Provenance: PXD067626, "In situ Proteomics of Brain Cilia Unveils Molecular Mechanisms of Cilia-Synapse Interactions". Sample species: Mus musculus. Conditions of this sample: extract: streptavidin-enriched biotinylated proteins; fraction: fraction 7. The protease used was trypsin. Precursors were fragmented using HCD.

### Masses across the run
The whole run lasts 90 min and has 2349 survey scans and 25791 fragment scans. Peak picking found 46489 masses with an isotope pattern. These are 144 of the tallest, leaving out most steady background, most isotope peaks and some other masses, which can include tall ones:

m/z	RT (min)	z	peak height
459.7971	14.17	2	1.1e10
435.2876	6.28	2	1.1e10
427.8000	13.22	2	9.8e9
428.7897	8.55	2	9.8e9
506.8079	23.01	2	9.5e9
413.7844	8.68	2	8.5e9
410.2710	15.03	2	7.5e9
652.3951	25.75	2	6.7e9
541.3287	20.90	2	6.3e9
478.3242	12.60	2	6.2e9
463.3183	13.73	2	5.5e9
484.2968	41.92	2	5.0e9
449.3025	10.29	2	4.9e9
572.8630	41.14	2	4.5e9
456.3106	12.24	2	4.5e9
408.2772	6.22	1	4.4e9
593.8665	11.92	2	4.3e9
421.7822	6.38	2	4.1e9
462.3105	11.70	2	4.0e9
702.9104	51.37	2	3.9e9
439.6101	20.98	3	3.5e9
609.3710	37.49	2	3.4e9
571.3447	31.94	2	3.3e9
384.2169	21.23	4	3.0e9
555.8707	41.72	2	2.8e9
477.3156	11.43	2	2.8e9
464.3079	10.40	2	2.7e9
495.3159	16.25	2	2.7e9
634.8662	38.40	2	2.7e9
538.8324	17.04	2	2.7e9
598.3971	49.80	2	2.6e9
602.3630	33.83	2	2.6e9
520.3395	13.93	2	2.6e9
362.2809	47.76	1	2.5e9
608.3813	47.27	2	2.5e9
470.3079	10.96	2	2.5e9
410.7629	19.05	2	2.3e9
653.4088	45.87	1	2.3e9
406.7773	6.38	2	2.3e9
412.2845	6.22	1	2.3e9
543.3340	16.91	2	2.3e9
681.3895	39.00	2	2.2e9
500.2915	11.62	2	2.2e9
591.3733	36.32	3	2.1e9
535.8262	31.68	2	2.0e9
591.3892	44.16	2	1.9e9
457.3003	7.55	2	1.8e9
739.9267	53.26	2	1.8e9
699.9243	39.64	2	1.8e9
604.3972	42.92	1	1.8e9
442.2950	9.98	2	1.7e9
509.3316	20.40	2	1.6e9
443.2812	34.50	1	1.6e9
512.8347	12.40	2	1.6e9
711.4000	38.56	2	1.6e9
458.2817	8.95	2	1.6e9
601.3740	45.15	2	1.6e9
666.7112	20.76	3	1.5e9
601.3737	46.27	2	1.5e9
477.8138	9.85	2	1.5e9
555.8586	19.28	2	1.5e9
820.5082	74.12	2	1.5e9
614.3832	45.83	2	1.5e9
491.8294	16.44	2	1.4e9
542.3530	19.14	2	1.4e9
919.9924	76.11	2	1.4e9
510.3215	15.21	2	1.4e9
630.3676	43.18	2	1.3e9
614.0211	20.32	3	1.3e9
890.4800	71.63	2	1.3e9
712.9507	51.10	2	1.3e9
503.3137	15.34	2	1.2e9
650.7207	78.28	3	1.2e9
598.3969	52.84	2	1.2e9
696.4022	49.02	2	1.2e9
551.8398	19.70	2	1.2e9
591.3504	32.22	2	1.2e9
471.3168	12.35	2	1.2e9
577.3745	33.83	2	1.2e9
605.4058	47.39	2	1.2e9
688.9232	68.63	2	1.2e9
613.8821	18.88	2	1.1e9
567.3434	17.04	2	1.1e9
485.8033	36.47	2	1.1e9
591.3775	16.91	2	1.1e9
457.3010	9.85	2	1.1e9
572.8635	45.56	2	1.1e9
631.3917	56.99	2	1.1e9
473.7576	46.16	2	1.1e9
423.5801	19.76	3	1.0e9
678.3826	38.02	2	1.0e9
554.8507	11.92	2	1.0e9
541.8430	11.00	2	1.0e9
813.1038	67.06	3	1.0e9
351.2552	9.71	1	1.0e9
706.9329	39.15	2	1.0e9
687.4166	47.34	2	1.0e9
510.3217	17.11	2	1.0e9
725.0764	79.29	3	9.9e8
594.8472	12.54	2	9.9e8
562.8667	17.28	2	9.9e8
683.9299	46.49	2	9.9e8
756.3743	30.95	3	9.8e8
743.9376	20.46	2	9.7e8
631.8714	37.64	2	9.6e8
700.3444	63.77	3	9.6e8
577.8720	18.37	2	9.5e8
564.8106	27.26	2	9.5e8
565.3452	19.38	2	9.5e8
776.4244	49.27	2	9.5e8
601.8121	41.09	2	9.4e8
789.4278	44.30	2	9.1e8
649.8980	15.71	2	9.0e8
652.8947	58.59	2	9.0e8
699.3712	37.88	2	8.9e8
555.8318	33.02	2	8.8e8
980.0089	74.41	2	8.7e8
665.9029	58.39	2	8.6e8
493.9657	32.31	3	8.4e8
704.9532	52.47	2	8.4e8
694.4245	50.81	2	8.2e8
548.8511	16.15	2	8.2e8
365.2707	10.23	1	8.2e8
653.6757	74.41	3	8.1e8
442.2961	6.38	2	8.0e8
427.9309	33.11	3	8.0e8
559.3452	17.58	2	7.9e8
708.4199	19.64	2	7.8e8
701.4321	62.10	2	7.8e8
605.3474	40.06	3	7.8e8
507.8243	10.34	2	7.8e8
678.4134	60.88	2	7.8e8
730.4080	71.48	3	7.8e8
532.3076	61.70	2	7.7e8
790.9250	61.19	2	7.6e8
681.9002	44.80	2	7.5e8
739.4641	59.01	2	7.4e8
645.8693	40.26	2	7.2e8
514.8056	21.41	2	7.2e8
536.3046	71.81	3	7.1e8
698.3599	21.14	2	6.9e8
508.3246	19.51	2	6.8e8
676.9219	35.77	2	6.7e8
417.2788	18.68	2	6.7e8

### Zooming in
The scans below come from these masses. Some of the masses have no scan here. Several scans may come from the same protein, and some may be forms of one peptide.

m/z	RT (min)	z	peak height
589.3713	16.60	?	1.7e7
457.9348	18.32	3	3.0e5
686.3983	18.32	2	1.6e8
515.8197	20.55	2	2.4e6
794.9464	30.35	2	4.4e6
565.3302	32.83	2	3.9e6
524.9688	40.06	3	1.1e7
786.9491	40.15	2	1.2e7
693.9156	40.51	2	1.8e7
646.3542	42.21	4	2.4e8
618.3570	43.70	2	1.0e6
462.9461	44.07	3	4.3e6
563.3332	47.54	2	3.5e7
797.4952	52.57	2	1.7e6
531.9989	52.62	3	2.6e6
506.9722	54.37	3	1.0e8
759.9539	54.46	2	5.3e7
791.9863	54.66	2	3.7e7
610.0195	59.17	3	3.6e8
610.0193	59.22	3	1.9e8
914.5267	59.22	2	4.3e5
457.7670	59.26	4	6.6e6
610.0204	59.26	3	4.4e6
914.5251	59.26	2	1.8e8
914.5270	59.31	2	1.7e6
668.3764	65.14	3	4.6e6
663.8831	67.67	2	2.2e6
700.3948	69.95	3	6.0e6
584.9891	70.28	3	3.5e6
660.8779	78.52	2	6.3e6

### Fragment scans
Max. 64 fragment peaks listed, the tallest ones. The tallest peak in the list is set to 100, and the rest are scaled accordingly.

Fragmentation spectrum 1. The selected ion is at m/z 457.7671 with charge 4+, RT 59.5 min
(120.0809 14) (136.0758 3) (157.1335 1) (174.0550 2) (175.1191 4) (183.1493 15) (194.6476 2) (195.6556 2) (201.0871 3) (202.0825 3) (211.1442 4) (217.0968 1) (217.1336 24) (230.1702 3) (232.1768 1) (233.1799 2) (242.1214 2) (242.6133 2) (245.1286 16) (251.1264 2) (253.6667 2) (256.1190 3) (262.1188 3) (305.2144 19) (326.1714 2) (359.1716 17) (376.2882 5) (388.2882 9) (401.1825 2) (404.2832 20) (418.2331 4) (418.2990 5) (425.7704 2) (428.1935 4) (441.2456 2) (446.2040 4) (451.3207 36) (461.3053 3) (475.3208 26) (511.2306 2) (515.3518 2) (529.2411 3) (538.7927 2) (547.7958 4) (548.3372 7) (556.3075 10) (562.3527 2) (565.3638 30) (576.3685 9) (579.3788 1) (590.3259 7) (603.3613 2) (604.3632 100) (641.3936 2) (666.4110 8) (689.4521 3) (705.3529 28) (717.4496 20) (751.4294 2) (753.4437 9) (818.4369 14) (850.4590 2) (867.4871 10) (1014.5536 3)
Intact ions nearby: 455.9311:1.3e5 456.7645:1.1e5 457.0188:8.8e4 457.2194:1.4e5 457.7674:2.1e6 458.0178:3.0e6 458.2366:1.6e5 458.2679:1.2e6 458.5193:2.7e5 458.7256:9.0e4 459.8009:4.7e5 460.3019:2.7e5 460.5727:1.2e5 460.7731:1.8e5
Match: (tmtpro)-VAEIPFNSTNK(tmtpro) [almost certain]
Source protein: Sodium/potassium-transporting ATPase subunit alpha-3 (Atp1a3, Q6PIC6) (or a close relative)
Labelled peaks: y1 +K(tmtpro) (451.3207) | y2 +N (565.3638) | y3 +T (666.4110) | y4 +S (753.4437) | y5 +N (867.4871) | y6 +F (1014.5536) | y7++ +P (556.3075) | b1 +(tmtpro)-V (404.2832) | b2 +A (475.3208) | b3 +E (604.3632) | b4 +I (717.4496) | y2-NH3 (548.3372) | y5-NH3 (850.4590) | y7-NH3++ (547.7958) | a1 (376.2882) | a3 (576.3685) | a4 (689.4521) | IP-CO internal (183.1493) | AE internal (201.0871) | NS internal (202.0825) | IP internal (211.1442) | PF-CO internal (217.1336) | PF internal (245.1286) | FN internal (262.1188) | PFN internal (359.1716) | PFNS internal (446.2040) | F immonium (120.0809) | cleaved tag (305.2144)

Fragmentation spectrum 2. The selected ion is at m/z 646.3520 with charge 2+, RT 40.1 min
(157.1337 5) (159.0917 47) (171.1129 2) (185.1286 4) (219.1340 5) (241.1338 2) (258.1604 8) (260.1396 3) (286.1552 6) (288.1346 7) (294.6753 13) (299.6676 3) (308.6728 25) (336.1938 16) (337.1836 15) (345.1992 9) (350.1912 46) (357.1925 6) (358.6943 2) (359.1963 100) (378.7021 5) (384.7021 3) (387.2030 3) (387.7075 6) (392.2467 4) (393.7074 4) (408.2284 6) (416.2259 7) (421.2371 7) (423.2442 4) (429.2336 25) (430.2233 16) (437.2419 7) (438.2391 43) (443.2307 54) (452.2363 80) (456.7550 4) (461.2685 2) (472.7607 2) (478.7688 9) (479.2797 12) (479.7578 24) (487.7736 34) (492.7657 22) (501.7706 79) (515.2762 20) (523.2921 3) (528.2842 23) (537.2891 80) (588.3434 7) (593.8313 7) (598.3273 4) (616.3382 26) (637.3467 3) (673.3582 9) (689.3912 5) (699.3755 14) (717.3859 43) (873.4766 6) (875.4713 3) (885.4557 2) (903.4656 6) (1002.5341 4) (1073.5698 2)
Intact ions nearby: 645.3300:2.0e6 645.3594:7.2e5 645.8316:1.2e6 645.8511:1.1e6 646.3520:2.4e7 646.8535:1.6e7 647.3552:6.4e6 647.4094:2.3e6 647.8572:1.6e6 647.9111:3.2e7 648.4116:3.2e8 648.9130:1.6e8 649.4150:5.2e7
Match: (tmtpro)-SSHTWVALS [almost certain]
Source protein: Sodium/potassium-transporting ATPase subunit alpha-3 (Atp1a3, Q6PIC6)
Labelled peaks: y2 +LS (219.1340) | b1 +(tmtpro)-S (392.2467) | b2 +S (479.2797) | b3 +H (616.3382) | b4 +T (717.3859) | b4++ (359.1963) | b5 +W (903.4656) | b5++ (452.2363) | b6 +V (1002.5341) | b6++ (501.7706) | b7 +A (1073.5698) | b7++ (537.2891) | b8++ +L (593.8313) | b2-H2O (461.2685) | b3-H2O (598.3273) | b4-H2O (699.3755) | b4-H2O++ (350.1912) | b5-H2O (885.4557) | b5-H2O++ (443.2307) | b6-H2O++ (492.7657) | b7-H2O++ (528.2842) | a3 (588.3434) | a4 (689.3912) | a5 (875.4713) | parent-H2O++ (637.3467) | AL-CO internal (157.1337) | VA internal (171.1129) | AL internal (185.1286) | WV-CO internal (258.1604) | TW-CO internal (260.1396) | WV internal (286.1552) | TW internal (288.1346) | WVA internal (357.1925) | TWV internal (387.2030) | W immonium (159.0917)

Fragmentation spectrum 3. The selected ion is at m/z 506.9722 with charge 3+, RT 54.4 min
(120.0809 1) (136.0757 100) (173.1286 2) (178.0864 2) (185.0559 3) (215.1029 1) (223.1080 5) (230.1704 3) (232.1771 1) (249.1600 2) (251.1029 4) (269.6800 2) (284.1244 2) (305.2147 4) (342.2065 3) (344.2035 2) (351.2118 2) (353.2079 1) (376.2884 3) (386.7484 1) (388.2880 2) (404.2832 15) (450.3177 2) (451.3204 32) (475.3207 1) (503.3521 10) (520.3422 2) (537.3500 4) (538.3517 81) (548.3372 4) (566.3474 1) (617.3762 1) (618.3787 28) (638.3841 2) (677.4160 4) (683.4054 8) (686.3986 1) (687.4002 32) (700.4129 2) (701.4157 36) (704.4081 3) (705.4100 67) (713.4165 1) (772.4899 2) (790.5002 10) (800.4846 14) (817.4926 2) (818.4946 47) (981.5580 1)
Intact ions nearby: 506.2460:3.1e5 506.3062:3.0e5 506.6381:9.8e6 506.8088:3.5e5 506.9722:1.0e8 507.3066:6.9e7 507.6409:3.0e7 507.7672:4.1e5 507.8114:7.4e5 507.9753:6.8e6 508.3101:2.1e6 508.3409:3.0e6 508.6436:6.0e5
Match: (tmtpro)-VVDSLYSK(tmtpro) [almost certain]
Source protein: 26S proteasome non-ATPase regulatory subunit 11 (Psmd11, Q8BG32)
Labelled peaks: y1 +K(tmtpro) (451.3204) | y2 +S (538.3517) | y2++ (269.6800) | y3 +Y (701.4157) | y3++ (351.2118) | b1 +(tmtpro)-V (404.2832) | b2 +V (503.3521) | b3 +D (618.3787) | b4 +S (705.4100) | b5 +L (818.4946) | b6 +Y (981.5580) | y2-H2O (520.3422) | y3-H2O (683.4054) | y3-H2O++ (342.2065) | b4-H2O (687.4002) | b5-H2O (800.4846) | a1 (376.2884) | a4 (677.4160) | a5 (790.5002) | VD internal (215.1029) | YS-CO internal (223.1080) | YS internal (251.1029) | Y immonium (136.0757) | cleaved tag (305.2147)

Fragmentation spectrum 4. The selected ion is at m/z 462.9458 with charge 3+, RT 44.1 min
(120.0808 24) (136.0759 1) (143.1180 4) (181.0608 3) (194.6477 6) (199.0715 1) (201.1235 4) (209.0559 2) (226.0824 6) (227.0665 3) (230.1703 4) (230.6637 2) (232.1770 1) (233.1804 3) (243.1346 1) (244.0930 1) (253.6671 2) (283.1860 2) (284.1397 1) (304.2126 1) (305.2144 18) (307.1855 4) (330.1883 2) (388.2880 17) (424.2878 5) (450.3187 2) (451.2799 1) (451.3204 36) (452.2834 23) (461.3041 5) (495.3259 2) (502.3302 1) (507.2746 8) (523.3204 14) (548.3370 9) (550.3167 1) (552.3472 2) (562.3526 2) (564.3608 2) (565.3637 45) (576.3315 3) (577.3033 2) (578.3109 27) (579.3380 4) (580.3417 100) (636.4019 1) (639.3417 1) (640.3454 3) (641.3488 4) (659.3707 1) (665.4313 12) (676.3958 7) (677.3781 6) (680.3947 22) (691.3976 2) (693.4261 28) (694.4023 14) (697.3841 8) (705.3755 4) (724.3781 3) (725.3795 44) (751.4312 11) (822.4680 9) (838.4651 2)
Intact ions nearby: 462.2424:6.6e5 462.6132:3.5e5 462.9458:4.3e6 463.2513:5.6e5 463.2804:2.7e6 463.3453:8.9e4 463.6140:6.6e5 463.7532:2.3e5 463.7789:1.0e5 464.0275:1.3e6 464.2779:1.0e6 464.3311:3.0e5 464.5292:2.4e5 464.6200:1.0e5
Match: (tmtpro)-FIDAANK(tmtpro) [highly likely]
Source protein: Ankyrin repeat and sterile alpha motif domain-containing protein 1B (Anks1b, Q8BIZ1)
Labelled peaks: y1 +K(tmtpro) (451.3204) | y2++ +N (283.1860) | y3 +A (636.4019) | b1 +(tmtpro)-F (452.2834) | b2 +I (565.3637) | b3 +D (680.3947) | b4 +A (751.4312) | b5 +A (822.4680) | y2-NH3 (548.3370) | a1 (424.2878) | F immonium (120.0808) | cleaved tag (305.2144)

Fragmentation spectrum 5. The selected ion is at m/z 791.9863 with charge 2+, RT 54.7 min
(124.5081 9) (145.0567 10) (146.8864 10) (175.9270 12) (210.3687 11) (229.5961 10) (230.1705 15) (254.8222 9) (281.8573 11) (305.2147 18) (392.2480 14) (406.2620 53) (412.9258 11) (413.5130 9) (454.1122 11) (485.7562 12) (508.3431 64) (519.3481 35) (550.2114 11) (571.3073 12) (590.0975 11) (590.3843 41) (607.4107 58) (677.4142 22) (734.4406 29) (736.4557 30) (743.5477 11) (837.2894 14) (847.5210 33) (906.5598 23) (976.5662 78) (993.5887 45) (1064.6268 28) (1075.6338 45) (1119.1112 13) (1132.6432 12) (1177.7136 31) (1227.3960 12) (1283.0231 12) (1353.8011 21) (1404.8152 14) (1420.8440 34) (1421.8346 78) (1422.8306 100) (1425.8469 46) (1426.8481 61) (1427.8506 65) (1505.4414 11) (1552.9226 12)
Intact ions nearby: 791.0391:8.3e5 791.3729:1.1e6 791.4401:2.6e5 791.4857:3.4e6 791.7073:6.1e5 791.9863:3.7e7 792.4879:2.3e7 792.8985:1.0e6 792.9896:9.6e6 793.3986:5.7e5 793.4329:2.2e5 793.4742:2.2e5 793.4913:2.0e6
Match: (tmtpro)-TLASGLEVGK(tmtpro) [almost certain]
Source protein: Sodium/potassium-transporting ATPase subunit alpha-3 (Atp1a3, Q6PIC6)
Labelled peaks: y2 +GK(tmtpro) (508.3431) | y3 +V (607.4107) | y4 +E (736.4557) | y6 +GL (906.5598) | y7 +S (993.5887) | y8 +A (1064.6268) | y9 +L (1177.7136) | b1 +(tmtpro)-T (406.2620) | b2 +L (519.3481) | b3 +A (590.3843) | b4 +S (677.4142) | b5 +G (734.4406) | b6 +L (847.5210) | b7 +E (976.5662) | b8 +V (1075.6338) | b9 +G (1132.6432) | cleaved tag (305.2147)

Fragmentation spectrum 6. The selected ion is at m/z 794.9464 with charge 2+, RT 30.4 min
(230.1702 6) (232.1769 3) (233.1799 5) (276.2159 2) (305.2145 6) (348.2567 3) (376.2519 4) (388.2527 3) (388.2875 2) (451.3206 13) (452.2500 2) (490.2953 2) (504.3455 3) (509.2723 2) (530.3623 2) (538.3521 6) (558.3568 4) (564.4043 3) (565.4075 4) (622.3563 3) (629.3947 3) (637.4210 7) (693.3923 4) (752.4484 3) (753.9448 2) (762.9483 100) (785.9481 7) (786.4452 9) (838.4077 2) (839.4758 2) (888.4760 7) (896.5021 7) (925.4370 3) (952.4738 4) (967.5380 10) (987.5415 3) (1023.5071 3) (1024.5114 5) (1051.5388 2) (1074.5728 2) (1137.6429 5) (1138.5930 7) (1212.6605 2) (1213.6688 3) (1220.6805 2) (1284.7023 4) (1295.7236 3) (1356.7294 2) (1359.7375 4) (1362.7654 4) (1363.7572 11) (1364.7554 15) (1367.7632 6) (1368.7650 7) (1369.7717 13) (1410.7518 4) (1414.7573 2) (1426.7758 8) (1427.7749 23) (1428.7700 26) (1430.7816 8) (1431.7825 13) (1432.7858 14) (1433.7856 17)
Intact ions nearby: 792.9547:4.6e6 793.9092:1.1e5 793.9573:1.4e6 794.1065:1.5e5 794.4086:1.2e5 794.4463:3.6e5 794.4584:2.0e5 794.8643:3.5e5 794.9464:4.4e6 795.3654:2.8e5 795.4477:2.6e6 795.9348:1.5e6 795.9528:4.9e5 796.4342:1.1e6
Match: (tmtpro)-M(ox)GIAGSDVSK(tmtpro) [almost certain]
Source protein: Sodium/potassium-transporting ATPase subunit alpha-3 (Atp1a3, Q6PIC6)
Labelled peaks: y1 +K(tmtpro) (451.3206) | y2 +S (538.3521) | y3 +V (637.4210) | y4 +D (752.4484) | y5 +S (839.4758) | y6 +G (896.5021) | y7 +A (967.5380) | y9 +GI (1137.6429) | b1 +(tmtpro)-M(ox) (452.2500) | b2 +G (509.2723) | b3 +I (622.3563) | b4 +A (693.3923) | b7 +GSD (952.4738) | b8 +V (1051.5388) | b3-CH4SO (558.3568) | b4-CH4SO (629.3947) | b7-CH4SO (888.4760) | b8-CH4SO (987.5415) | b9-CH4SO (1074.5728) | parent-CH4SO++ (762.9483) | parent-H2O++ (785.9481) | cleaved tag (305.2145) | parent-H2O++ 13C (786.4452)

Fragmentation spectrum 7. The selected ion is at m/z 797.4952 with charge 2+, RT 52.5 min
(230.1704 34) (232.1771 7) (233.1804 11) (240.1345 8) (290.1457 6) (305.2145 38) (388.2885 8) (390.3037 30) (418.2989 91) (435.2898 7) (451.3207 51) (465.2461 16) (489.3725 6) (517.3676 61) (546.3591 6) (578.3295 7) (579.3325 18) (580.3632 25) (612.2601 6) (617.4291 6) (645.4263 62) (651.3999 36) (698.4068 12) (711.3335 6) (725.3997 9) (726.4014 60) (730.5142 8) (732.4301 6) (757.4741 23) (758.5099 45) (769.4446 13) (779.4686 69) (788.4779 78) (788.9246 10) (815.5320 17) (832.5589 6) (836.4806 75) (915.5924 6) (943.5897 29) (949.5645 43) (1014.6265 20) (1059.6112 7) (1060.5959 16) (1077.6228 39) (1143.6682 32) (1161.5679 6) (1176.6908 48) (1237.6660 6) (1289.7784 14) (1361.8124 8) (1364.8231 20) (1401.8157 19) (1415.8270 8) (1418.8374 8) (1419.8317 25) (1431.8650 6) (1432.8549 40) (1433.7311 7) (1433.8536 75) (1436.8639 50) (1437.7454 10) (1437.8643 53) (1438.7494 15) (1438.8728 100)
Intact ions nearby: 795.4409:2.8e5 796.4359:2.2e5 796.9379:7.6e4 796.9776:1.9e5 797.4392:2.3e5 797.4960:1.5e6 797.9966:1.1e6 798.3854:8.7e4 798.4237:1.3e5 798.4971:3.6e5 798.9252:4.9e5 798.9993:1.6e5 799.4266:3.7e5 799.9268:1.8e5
Match: (tmtpro)-LVQLGQAEK(tmtpro) [almost certain]
Source protein: Ubiquinone biosynthesis protein COQ9, mitochondrial (Coq9, Q8K1Z0)
Labelled peaks: y1 +K(tmtpro) (451.3207) | y2 +E (580.3632) | y3 +A (651.3999) | y5 +GQ (836.4806) | y6 +L (949.5645) | y7 +Q (1077.6228) | y8 +V (1176.6908) | b1 +(tmtpro)-L (418.2989) | b2 +V (517.3676) | b3 +Q (645.4263) | b4 +L (758.5099) | b5 +G (815.5320) | b6 +Q (943.5897) | b7 +A (1014.6265) | b8 +E (1143.6682) | y7-H2O (1059.6112) | y7-NH3 (1060.5959) | a1 (390.3037) | a2 (489.3725) | a3 (617.4291) | a4 (730.5142) | a6 (915.5924) | cleaved tag (305.2145)

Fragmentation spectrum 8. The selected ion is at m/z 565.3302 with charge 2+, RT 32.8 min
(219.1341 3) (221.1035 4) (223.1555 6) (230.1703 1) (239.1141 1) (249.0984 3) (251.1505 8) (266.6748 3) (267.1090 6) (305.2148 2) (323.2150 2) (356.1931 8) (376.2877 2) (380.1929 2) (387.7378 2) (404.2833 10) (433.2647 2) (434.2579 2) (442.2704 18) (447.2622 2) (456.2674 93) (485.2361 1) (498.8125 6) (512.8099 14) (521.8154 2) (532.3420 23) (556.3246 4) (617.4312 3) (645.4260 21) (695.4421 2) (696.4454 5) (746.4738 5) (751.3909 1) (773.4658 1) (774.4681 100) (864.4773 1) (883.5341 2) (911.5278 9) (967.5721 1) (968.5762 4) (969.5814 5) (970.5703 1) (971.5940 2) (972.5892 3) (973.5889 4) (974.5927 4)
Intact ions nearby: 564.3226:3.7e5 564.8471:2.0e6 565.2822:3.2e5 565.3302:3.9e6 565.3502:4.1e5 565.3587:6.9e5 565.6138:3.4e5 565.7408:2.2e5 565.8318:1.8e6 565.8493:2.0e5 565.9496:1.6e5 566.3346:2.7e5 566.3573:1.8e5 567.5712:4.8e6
Match: (tmtpro)-VQIEHIS [almost certain]
Source protein: 26S proteasome non-ATPase regulatory subunit 11 (Psmd11, Q8BG32)
Labelled peaks: y2 +IS (219.1341) | y3 +H (356.1931) | y4 +E (485.2361) | b1 +(tmtpro)-V (404.2833) | b2 +Q (532.3420) | b3 +I (645.4260) | b4 +E (774.4681) | b5 +H (911.5278) | b5++ (456.2674) | b6++ +I (512.8099) | b5-H2O++ (447.2622) | a1 (376.2877) | a3 (617.4312) | a4 (746.4738) | a5 (883.5341) | parent-H2O++ (556.3246) | HI-CO internal (223.1555) | EH-CO internal (239.1141) | EH-H2O internal (249.0984) | HI internal (251.1505) | EH internal (267.1090) | IEH internal (380.1929) | cleaved tag (305.2148)

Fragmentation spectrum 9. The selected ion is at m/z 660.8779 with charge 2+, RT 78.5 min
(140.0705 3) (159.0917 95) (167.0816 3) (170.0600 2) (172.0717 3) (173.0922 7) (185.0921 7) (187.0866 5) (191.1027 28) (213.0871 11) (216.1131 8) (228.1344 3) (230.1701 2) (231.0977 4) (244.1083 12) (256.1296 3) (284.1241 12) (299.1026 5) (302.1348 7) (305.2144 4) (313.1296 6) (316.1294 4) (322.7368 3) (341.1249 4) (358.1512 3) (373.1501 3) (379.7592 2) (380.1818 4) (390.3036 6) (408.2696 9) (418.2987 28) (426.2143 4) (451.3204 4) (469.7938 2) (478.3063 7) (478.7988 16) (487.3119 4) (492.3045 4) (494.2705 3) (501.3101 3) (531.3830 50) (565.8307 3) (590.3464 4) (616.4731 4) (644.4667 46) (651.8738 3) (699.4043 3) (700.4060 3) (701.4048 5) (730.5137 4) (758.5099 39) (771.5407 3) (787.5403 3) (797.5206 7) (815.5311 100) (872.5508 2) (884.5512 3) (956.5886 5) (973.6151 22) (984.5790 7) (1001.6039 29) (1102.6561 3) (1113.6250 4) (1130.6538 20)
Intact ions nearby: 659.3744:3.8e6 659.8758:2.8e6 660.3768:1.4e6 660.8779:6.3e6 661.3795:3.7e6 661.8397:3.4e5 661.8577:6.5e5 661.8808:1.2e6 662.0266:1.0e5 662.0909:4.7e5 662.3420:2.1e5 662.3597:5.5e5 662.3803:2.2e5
Match: (tmtpro)-LLLNGWETA [almost certain]
Source protein: Leucine carboxyl methyltransferase 1 (Lcmt1, A2RTH5)
Labelled peaks: y2 +TA (191.1027) | b1 +(tmtpro)-L (418.2987) | b2 +L (531.3830) | b3 +L (644.4667) | b4 +N (758.5099) | b5 +G (815.5311) | b6 +W (1001.6039) | b7 +E (1130.6538) | y2-H2O (173.0922) | y3-H2O (302.1348) | b5-H2O (797.5206) | b6-NH3 (984.5790) | b7-NH3 (1113.6250) | a1 (390.3036) | a3 (616.4731) | a4 (730.5137) | a5 (787.5403) | a6 (973.6151) | a7 (1102.6561) | parent-H2O++ (651.8738) | NG internal (172.0717) | ET-H2O internal (213.0871) | GW-CO internal (216.1131) | LN internal (228.1344) | ET internal (231.0977) | GW internal (244.1083) | WE internal (316.1294) | NGW internal (358.1512) | GWE internal (373.1501) | W immonium (159.0917) | cleaved tag (305.2144)

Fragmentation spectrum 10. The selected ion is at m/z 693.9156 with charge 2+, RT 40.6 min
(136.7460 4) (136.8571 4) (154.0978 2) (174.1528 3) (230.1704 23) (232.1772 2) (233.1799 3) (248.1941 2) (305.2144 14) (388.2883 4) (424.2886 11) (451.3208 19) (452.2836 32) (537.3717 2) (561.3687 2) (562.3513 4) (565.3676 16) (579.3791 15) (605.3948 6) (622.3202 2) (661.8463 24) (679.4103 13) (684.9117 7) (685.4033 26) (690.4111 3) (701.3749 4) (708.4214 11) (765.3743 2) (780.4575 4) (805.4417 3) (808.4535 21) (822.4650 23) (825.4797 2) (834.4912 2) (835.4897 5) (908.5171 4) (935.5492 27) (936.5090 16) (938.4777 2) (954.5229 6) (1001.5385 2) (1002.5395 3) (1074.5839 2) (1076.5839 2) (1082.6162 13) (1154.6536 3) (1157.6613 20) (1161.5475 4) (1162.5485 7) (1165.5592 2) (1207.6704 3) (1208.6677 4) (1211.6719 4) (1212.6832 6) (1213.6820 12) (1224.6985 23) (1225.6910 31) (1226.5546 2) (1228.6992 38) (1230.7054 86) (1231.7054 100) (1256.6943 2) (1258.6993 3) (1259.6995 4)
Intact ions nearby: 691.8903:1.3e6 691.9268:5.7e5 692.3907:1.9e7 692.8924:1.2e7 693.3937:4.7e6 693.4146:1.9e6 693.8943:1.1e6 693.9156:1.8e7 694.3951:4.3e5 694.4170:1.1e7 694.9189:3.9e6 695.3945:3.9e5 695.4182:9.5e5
The same neutral mass as scan 4, at another charge, but 4 min earlier. The peaks in common include scan 4's b1, b2, b5 and y1.
Match: (tmtpro)-FIDAANK(tmtpro) [about even]; alternatively (tmtpro)-FIAANDK(tmtpro) [less likely]
The evidence is split between these peptides.
Source protein: Ankyrin repeat and sterile alpha motif domain-containing protein 1B (Anks1b, Q8BIZ1), if the peptide is right
Labelled peaks, taking the likeliest candidate: y1 +K(tmtpro) (451.3208) | y6 (935.5492) | b1 +(tmtpro)-F (452.2836) | b2 +I (565.3676) | b5 +DAA (822.4650) | b6 +N (936.5090) | y4-NH3 (690.4111) | y5-NH3 (805.4417) | a1 (424.2886) | a2 (537.3717) | a6 (908.5171) | parent-H2O++ (684.9117) | parent-NH3++ (685.4033) | cleaved tag (305.2144)

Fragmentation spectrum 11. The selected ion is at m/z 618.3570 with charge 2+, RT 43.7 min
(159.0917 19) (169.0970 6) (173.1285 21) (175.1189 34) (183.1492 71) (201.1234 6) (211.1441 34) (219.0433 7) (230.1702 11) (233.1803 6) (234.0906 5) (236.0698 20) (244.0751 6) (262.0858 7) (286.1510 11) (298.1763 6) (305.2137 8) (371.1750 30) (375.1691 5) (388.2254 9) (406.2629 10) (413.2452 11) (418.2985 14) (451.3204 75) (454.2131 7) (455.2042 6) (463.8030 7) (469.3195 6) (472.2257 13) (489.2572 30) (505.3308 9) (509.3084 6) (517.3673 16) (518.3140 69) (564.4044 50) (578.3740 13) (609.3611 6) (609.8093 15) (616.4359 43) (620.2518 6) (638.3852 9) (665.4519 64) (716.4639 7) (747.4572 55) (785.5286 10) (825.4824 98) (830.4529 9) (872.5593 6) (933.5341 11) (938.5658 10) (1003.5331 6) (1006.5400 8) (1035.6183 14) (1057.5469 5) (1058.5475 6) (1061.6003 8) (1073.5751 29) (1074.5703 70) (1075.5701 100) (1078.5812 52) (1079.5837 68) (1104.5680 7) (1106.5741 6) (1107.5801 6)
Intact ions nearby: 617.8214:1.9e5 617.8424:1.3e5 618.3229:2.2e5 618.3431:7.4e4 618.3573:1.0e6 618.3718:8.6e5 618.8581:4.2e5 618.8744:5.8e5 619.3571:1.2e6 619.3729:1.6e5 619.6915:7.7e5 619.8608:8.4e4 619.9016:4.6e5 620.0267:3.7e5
Match: (tmtpro)-TVLEWQR [more likely than not]; alternatively (tmtpro)-TLIDWQR [less likely]
The evidence is split between these peptides.
Source protein: Roundabout homolog 2 (Robo2, Q7TPD3), if the peptide is right
Labelled peaks, taking the likeliest candidate: y1 +R (175.1189) | y3 +WQ (489.2572) | y6 +VLE (830.4529) | b1 +(tmtpro)-T (406.2629) | b2 +V (505.3308) | b4 +LE (747.4572) | b5 +W (933.5341) | b6 +Q (1061.6003) | y2-NH3 (286.1510) | y3-NH3 (472.2257) | W immonium (159.0917) | cleaved tag (305.2137)

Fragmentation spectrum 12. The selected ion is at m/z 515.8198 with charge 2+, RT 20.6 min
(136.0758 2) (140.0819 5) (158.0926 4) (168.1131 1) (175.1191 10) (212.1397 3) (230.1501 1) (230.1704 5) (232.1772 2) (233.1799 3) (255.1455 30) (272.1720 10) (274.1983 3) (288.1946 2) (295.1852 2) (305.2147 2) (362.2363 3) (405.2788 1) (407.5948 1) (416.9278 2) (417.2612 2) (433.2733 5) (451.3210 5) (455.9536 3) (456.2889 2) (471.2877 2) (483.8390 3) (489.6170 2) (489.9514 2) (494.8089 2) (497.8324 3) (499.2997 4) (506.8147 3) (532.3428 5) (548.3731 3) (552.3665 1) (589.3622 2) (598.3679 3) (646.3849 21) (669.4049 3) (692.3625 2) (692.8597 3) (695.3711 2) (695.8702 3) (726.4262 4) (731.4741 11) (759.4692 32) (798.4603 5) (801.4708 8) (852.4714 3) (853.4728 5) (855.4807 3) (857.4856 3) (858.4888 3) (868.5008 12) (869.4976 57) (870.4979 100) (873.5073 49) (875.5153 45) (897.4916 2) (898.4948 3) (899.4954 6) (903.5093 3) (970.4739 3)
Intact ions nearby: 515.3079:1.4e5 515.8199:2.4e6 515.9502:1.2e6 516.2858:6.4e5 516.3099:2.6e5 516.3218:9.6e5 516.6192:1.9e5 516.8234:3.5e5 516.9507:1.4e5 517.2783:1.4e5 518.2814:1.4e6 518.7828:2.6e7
Match: (tmtpro)-GAVGGLPR [almost certain]
Source protein: Solute carrier family 25 member 35 (Slc25a35, Q5SWT3)
Labelled peaks: y1 +R (175.1191) | y2 +P (272.1720) | y5 +GGL (499.2997) | y6 +V (598.3679) | y7 +A (669.4049) | b1 +(tmtpro)-G (362.2363) | b2 +A (433.2733) | b3 +V (532.3428) | b4 +G (589.3622) | b5 +G (646.3849) | b6 +L (759.4692) | y1-NH3 (158.0926) | y2-NH3 (255.1455) | a2 (405.2788) | a6 (731.4741) | parent-H2O++ (506.8147) | cleaved tag (305.2147)

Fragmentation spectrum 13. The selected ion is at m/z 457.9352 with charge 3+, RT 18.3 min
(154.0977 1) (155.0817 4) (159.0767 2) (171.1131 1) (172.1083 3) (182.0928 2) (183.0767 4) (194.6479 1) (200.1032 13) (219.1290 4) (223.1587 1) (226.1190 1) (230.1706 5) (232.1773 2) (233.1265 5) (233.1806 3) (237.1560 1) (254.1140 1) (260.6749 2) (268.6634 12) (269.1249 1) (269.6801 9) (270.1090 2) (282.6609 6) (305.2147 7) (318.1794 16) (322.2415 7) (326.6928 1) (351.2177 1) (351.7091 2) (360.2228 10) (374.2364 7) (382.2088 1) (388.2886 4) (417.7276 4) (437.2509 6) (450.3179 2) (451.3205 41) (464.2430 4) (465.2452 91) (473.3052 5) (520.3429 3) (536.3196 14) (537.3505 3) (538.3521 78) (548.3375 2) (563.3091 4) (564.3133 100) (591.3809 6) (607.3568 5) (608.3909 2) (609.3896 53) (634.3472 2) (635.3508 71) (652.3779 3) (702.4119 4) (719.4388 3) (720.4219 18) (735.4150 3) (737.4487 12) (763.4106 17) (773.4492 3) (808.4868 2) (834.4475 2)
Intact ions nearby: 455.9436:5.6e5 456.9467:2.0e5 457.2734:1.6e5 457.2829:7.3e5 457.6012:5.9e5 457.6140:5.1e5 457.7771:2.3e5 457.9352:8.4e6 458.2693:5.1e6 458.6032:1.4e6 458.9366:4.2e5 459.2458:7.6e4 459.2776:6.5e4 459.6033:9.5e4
Match: (tmtpro)-C(cam)VAQASK(tmtpro) [almost certain]
Source protein: 26S proteasome non-ATPase regulatory subunit 11 (Psmd11, Q8BG32)
Labelled peaks: y1 +K(tmtpro) (451.3205) | y2 +S (538.3521) | y2++ (269.6801) | y3 +A (609.3896) | y4 +Q (737.4487) | y5 +A (808.4868) | b1 +(tmtpro)-C(cam) (465.2452) | b2 +V (564.3133) | b3 +A (635.3508) | b4 +Q (763.4106) | b5 +A (834.4475) | y2-H2O (520.3429) | y2-H2O++ (260.6749) | y3-H2O (591.3809) | y4-H2O (719.4388) | y4-NH3 (720.4219) | y4-H2O++ (360.2228) | a1 (437.2509) | a2 (536.3196) | a3 (607.3568) | a4 (735.4150) | AS internal (159.0767) | VA internal (171.1131) | AQ-CO internal (172.1083) | AQ internal (200.1032) | cleaved tag (305.2147)

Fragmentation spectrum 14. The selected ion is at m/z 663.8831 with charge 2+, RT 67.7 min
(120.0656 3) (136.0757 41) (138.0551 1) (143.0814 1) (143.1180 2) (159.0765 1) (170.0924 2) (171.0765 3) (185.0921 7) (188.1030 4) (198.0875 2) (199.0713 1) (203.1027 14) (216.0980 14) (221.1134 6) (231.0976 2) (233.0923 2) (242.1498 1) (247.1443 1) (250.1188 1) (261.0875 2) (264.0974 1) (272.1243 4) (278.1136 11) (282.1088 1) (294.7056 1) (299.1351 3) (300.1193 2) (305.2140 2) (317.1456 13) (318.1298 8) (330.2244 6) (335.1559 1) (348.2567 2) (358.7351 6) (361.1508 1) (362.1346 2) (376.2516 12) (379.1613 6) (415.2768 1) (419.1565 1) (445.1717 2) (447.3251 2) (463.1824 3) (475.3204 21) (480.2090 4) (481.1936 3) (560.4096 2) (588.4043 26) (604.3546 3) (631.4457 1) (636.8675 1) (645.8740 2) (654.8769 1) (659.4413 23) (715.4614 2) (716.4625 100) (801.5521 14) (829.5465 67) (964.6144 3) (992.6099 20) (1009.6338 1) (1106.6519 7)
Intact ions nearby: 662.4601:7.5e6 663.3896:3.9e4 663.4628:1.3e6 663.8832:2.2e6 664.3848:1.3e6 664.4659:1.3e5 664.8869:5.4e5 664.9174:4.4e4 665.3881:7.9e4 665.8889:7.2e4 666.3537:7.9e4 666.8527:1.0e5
Match: (tmtpro)-AVLAGIYNTT [almost certain]
Source protein: Ubiquinone biosynthesis protein COQ9, mitochondrial (Coq9, Q8K1Z0)
Labelled peaks: y1 +T (120.0656) | y2 +T (221.1134) | y3 +N (335.1559) | b1 +(tmtpro)-A (376.2516) | b2 +V (475.3204) | b3 +L (588.4043) | b4 +A (659.4413) | b5 +G (716.4625) | b6 +I (829.5465) | b7 +Y (992.6099) | b8 +N (1106.6519) | y2-H2O (203.1027) | y3-H2O (317.1456) | y3-NH3 (318.1298) | y4-H2O (480.2090) | y4-NH3 (481.1936) | a1 (348.2567) | a2 (447.3251) | a3 (560.4096) | a4 (631.4457) | a6 (801.5521) | a7 (964.6144) | parent-H2O++ (654.8769) | NT-CO internal (188.1030) | NT-H2O internal (198.0875) | NT internal (216.0980) | LAG internal (242.1498) | YN-CO internal (250.1188) | YN internal (278.1136) | YNT-H2O internal (361.1508) | YNT internal (379.1613) | Y immonium (136.0757) | cleaved tag (305.2140)

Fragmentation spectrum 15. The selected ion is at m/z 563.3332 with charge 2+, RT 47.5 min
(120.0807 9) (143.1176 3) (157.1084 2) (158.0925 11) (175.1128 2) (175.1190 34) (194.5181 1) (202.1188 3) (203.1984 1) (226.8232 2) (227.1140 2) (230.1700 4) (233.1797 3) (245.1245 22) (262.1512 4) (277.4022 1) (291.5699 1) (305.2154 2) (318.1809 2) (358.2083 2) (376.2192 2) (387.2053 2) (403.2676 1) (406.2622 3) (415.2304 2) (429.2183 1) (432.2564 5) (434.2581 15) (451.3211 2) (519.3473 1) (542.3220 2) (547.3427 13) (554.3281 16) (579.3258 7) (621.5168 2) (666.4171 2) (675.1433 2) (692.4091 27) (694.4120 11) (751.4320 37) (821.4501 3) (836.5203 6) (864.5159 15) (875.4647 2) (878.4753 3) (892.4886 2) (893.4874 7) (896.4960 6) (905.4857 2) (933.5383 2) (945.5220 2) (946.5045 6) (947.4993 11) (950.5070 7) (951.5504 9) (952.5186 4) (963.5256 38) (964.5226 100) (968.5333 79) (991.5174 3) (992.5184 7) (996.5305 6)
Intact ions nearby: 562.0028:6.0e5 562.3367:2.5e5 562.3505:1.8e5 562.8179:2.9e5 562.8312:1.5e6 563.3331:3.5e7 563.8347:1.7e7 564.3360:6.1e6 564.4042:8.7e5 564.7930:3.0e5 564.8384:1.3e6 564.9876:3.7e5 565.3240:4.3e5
Match: (tmtpro)-EIFGISR [almost certain]
Source protein: Bifunctional ligase/repressor BirA (birA, P06709, Escherichia coli), a common contaminant
Labelled peaks: y1 +R (175.1190) | y2 +S (262.1512) | y4 +GI (432.2564) | y5 +F (579.3258) | y6 +I (692.4091) | b1 +(tmtpro)-E (434.2581) | b2 +I (547.3427) | b3 +F (694.4120) | b4 +G (751.4320) | b5 +I (864.5159) | b6 +S (951.5504) | y1-H2O (157.1084) | y1-NH3 (158.0925) | y2-NH3 (245.1245) | y3-NH3 (358.2083) | y4-NH3 (415.2304) | b6-H2O (933.5383) | a1 (406.2622) | a2 (519.3473) | a3 (666.4171) | a5 (836.5203) | parent-H2O++ (554.3281) | IFG internal (318.1809) | F immonium (120.0807) | cleaved tag (305.2154)

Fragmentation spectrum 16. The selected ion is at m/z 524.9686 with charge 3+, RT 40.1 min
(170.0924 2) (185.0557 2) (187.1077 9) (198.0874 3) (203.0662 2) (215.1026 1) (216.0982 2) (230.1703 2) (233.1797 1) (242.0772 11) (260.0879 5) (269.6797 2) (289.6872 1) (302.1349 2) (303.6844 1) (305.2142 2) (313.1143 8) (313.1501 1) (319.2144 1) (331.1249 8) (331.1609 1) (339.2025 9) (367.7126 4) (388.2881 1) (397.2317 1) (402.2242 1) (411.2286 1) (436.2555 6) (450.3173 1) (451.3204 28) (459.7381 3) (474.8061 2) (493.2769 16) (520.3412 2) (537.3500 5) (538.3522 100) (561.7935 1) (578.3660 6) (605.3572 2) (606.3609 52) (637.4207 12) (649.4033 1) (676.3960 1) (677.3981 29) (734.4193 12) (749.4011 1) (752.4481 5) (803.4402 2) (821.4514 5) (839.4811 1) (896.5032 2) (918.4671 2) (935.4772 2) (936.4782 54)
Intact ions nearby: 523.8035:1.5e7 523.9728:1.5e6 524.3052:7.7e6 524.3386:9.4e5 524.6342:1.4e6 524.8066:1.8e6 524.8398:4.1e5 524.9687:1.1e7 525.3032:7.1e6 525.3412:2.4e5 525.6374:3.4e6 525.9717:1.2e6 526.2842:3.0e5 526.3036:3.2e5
Relative to scan 6, this peptide measures about 15.99 Da lighter. The peaks in common include scan 6's y1, y2, y3, y4, y5 and y6. Moved by the same mass: scan 6's b1 to 436.2555, b2 to 493.2769, b3 to 606.3609, b4 to 677.3981, b7 to 936.4782.
Match: (tmtpro)-MGIAGSDVSK(tmtpro) [almost certain]
Source protein: Sodium/potassium-transporting ATPase subunit alpha-3 (Atp1a3, Q6PIC6)
Labelled peaks: y1 +K(tmtpro) (451.3204) | y2 +S (538.3522) | y2++ (269.6797) | y3 +V (637.4207) | y3++ (319.2144) | y4 +D (752.4481) | y5 +S (839.4811) | y6 +G (896.5032) | b1 +(tmtpro)-M (436.2555) | b2 +G (493.2769) | b3 +I (606.3609) | b4 +A (677.3981) | b5 +G (734.4193) | b6 +S (821.4514) | b7 +D (936.4782) | y2-H2O (520.3412) | b6-H2O (803.4402) | b7-H2O (918.4671) | a3 (578.3660) | a4 (649.4033) | SD-H2O internal (185.0557) | VS internal (187.1077) | AGS-H2O internal (198.0874) | SD internal (203.0662) | DV internal (215.1026) | AGS internal (216.0982) | GSD-H2O internal (242.0772) | GSD internal (260.0879) | SDV internal (302.1349) | AGSD internal (331.1249) | cleaved tag (305.2142)

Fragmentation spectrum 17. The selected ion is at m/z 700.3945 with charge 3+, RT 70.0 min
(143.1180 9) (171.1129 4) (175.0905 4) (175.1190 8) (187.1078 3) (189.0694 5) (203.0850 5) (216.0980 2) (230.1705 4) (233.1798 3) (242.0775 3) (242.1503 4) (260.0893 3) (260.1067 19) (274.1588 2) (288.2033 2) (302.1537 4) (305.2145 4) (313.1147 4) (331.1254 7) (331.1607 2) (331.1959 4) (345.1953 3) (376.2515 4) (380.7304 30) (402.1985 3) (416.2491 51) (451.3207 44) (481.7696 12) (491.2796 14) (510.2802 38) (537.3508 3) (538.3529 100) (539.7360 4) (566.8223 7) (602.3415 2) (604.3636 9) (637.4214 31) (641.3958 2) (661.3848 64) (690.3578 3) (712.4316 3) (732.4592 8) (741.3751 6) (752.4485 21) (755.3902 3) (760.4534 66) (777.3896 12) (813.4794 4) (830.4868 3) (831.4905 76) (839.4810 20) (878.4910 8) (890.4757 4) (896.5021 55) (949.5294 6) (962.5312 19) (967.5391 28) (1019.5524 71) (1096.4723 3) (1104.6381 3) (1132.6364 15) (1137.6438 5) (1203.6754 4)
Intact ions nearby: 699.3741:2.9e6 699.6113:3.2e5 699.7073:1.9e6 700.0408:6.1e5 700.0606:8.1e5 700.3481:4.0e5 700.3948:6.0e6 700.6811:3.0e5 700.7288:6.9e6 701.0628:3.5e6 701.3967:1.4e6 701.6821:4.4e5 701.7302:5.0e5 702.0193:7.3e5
Compared with scan 16, the neutral mass is about 526.28 Da heavier. Recurring here: scan 16's y1, y2, y3, y4, y5 and y6. Shifted by that mass: that scan's b1 to 962.5312 (b7 here), b2 to 1019.5524 (b8 here), b3 to 1132.6364 (b9 here), b4 to 1203.6754 (b10 here).
Match: (tmtpro)-ADIGVAMGIAGSDVSK(tmtpro) [almost certain]
Source protein: Sodium/potassium-transporting ATPase subunit alpha-3 (Atp1a3, Q6PIC6)
Labelled peaks: y1 +K(tmtpro) (451.3207) | y2 +S (538.3529) | y3 +V (637.4214) | y4 +D (752.4485) | y5 +S (839.4810) | y6 +G (896.5021) | y7 +A (967.5391) | y9 +GI (1137.6438) | b1 +(tmtpro)-A (376.2515) | b2 +D (491.2796) | b3 +I (604.3636) | b4 +G (661.3848) | b5 +V (760.4534) | b6 +A (831.4905) | b7 +M (962.5312) | b8 +G (1019.5524) | b9 +I (1132.6364) | b10 +A (1203.6754) | y6-H2O (878.4910) | y7-H2O (949.5294) | b6-H2O (813.4794) | a5 (732.4592) | a9 (1104.6381) | IG-CO internal (143.1180) | IG internal (171.1129) | AM-CO internal (175.0905) | VS internal (187.1078) | MG internal (189.0694) | AM internal (203.0850) | AGS internal (216.0980) | GSD-H2O internal (242.0775) | GIA internal (242.1503) | GSD internal (260.0893) | AMG internal (260.1067) | VAM internal (302.1537) | AGSD internal (331.1254) | cleaved tag (305.2145)

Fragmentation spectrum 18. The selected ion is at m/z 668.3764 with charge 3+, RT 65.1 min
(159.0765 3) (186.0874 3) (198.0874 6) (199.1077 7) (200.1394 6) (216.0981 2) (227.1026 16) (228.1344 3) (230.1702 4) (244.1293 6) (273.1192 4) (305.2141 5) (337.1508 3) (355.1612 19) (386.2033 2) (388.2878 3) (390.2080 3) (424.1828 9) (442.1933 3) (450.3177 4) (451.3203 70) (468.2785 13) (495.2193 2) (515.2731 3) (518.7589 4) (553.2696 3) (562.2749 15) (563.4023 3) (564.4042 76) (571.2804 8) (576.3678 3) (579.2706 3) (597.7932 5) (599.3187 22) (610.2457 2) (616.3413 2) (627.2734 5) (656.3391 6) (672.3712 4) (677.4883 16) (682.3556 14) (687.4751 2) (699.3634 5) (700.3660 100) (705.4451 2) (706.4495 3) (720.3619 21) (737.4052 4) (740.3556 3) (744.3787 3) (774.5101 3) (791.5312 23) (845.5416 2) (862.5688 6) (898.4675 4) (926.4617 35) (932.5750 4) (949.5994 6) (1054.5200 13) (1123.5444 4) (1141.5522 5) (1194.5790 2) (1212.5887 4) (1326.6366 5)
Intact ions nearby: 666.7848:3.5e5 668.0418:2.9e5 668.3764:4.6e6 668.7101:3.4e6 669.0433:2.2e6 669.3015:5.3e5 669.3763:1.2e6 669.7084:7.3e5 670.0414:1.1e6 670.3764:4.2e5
Match: (tmtpro)-YMTPEQSANLLK(tmtpro) [almost certain]
Source protein: Leucine carboxyl methyltransferase 1 (Lcmt1, A2RTH5)
Labelled peaks: y1 +K(tmtpro) (451.3203) | y2 +L (564.4042) | y3 +L (677.4883) | y4 +N (791.5312) | y5 +A (862.5688) | y6 +S (949.5994) | b1 +(tmtpro)-Y (468.2785) | b2 +M (599.3187) | b3 +T (700.3660) | b5 +PE (926.4617) | b6 +Q (1054.5200) | b7 +S (1141.5522) | b8 +A (1212.5887) | b9 +N (1326.6366) | y4-NH3 (774.5101) | y5-NH3 (845.5416) | y6-NH3 (932.5750) | b3-H2O (682.3556) | b7-H2O (1123.5444) | b8-H2O (1194.5790) | a3 (672.3712) | a5 (898.4675) | SA internal (159.0765) | AN internal (186.0874) | QS-H2O internal (198.0874) | TP internal (199.1077) | NL-CO internal (200.1394) | QS internal (216.0981) | PE internal (227.1026) | NL internal (228.1344) | SAN internal (273.1192) | PEQ-H2O internal (337.1508) | PEQ internal (355.1612) | SANL internal (386.2033) | PEQS internal (442.1933) | PEQSAN internal (627.2734) | cleaved tag (305.2141)

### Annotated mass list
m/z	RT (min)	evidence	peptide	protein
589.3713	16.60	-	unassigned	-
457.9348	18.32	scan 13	(tmtpro)-C(cam)VAQASK(tmtpro)	Psmd11
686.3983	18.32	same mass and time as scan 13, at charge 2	(tmtpro)-C(cam)VAQASK(tmtpro)	Psmd11
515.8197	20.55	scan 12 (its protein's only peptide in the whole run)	(tmtpro)-GAVGGLPR	Slc25a35 (rests on one peptide)
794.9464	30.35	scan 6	(tmtpro)-M(ox)GIAGSDVSK(tmtpro)	Atp1a3
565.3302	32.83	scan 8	(tmtpro)-VQIEHIS	Psmd11
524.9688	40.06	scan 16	(tmtpro)-MGIAGSDVSK(tmtpro)	Atp1a3
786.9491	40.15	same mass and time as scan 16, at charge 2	(tmtpro)-MGIAGSDVSK(tmtpro)	Atp1a3
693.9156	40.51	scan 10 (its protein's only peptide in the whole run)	(tmtpro)-FIDAANK(tmtpro) (uncertain)	Anks1b, if the peptide is right (rests on one peptide)
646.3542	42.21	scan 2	(tmtpro)-SSHTWVALS	Atp1a3
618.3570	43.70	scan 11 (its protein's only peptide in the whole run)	(tmtpro)-TVLEWQR (uncertain)	Robo2, if the peptide is right (rests on one peptide)
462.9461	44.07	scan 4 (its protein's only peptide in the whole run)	(tmtpro)-FIDAANK(tmtpro)	Anks1b (rests on one peptide)
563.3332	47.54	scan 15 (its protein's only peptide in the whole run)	(tmtpro)-EIFGISR	birA of Escherichia coli, a contaminant (rests on one peptide)
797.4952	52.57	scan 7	(tmtpro)-LVQLGQAEK(tmtpro)	Coq9
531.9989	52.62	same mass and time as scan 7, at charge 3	(tmtpro)-LVQLGQAEK(tmtpro)	Coq9
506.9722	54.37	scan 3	(tmtpro)-VVDSLYSK(tmtpro)	Psmd11
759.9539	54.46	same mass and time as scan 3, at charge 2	(tmtpro)-VVDSLYSK(tmtpro)	Psmd11
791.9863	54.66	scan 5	(tmtpro)-TLASGLEVGK(tmtpro)	Atp1a3
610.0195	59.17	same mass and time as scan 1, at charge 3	(tmtpro)-VAEIPFNSTNK(tmtpro)	Atp1a3 (or a close relative)
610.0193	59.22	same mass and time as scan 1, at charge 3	(tmtpro)-VAEIPFNSTNK(tmtpro)	Atp1a3 (or a close relative)
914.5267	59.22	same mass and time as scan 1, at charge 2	(tmtpro)-VAEIPFNSTNK(tmtpro)	Atp1a3 (or a close relative)
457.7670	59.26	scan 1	(tmtpro)-VAEIPFNSTNK(tmtpro)	Atp1a3 (or a close relative)
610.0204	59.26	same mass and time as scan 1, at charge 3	(tmtpro)-VAEIPFNSTNK(tmtpro)	Atp1a3 (or a close relative)
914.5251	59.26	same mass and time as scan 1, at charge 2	(tmtpro)-VAEIPFNSTNK(tmtpro)	Atp1a3 (or a close relative)
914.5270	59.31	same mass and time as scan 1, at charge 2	(tmtpro)-VAEIPFNSTNK(tmtpro)	Atp1a3 (or a close relative)
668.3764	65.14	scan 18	(tmtpro)-YMTPEQSANLLK(tmtpro)	Lcmt1
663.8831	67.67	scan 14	(tmtpro)-AVLAGIYNTT	Coq9
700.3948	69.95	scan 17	(tmtpro)-ADIGVAMGIAGSDVSK(tmtpro)	Atp1a3
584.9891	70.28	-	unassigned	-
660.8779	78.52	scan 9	(tmtpro)-LLLNGWETA	Lcmt1

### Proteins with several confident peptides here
- Scans 1, 2, 5, 6, 16 and 17: 5 peptides of Sodium/potassium-transporting ATPase subunit alpha-3 (Atp1a3, Q6PIC6). These scans cover residues 262-271, 404-412, 467-477 and 718-733 of its 1013 residues. 1 of the peptides could also come from a close relative.
- Scans 3, 8 and 13: 3 peptides of 26S proteasome non-ATPase regulatory subunit 11 (Psmd11, Q8BG32). These scans cover residues 289-295, 345-351 and 410-417 of its 422 residues.
- Scans 7 and 14: 2 peptides of Ubiquinone biosynthesis protein COQ9, mitochondrial (Coq9, Q8K1Z0). These scans cover residues 162-170 and 240-249 of its 313 residues.
- Scans 9 and 18: 2 peptides of Leucine carboxyl methyltransferase 1 (Lcmt1, A2RTH5). These scans cover residues 201-212 and 266-274 of its 332 residues.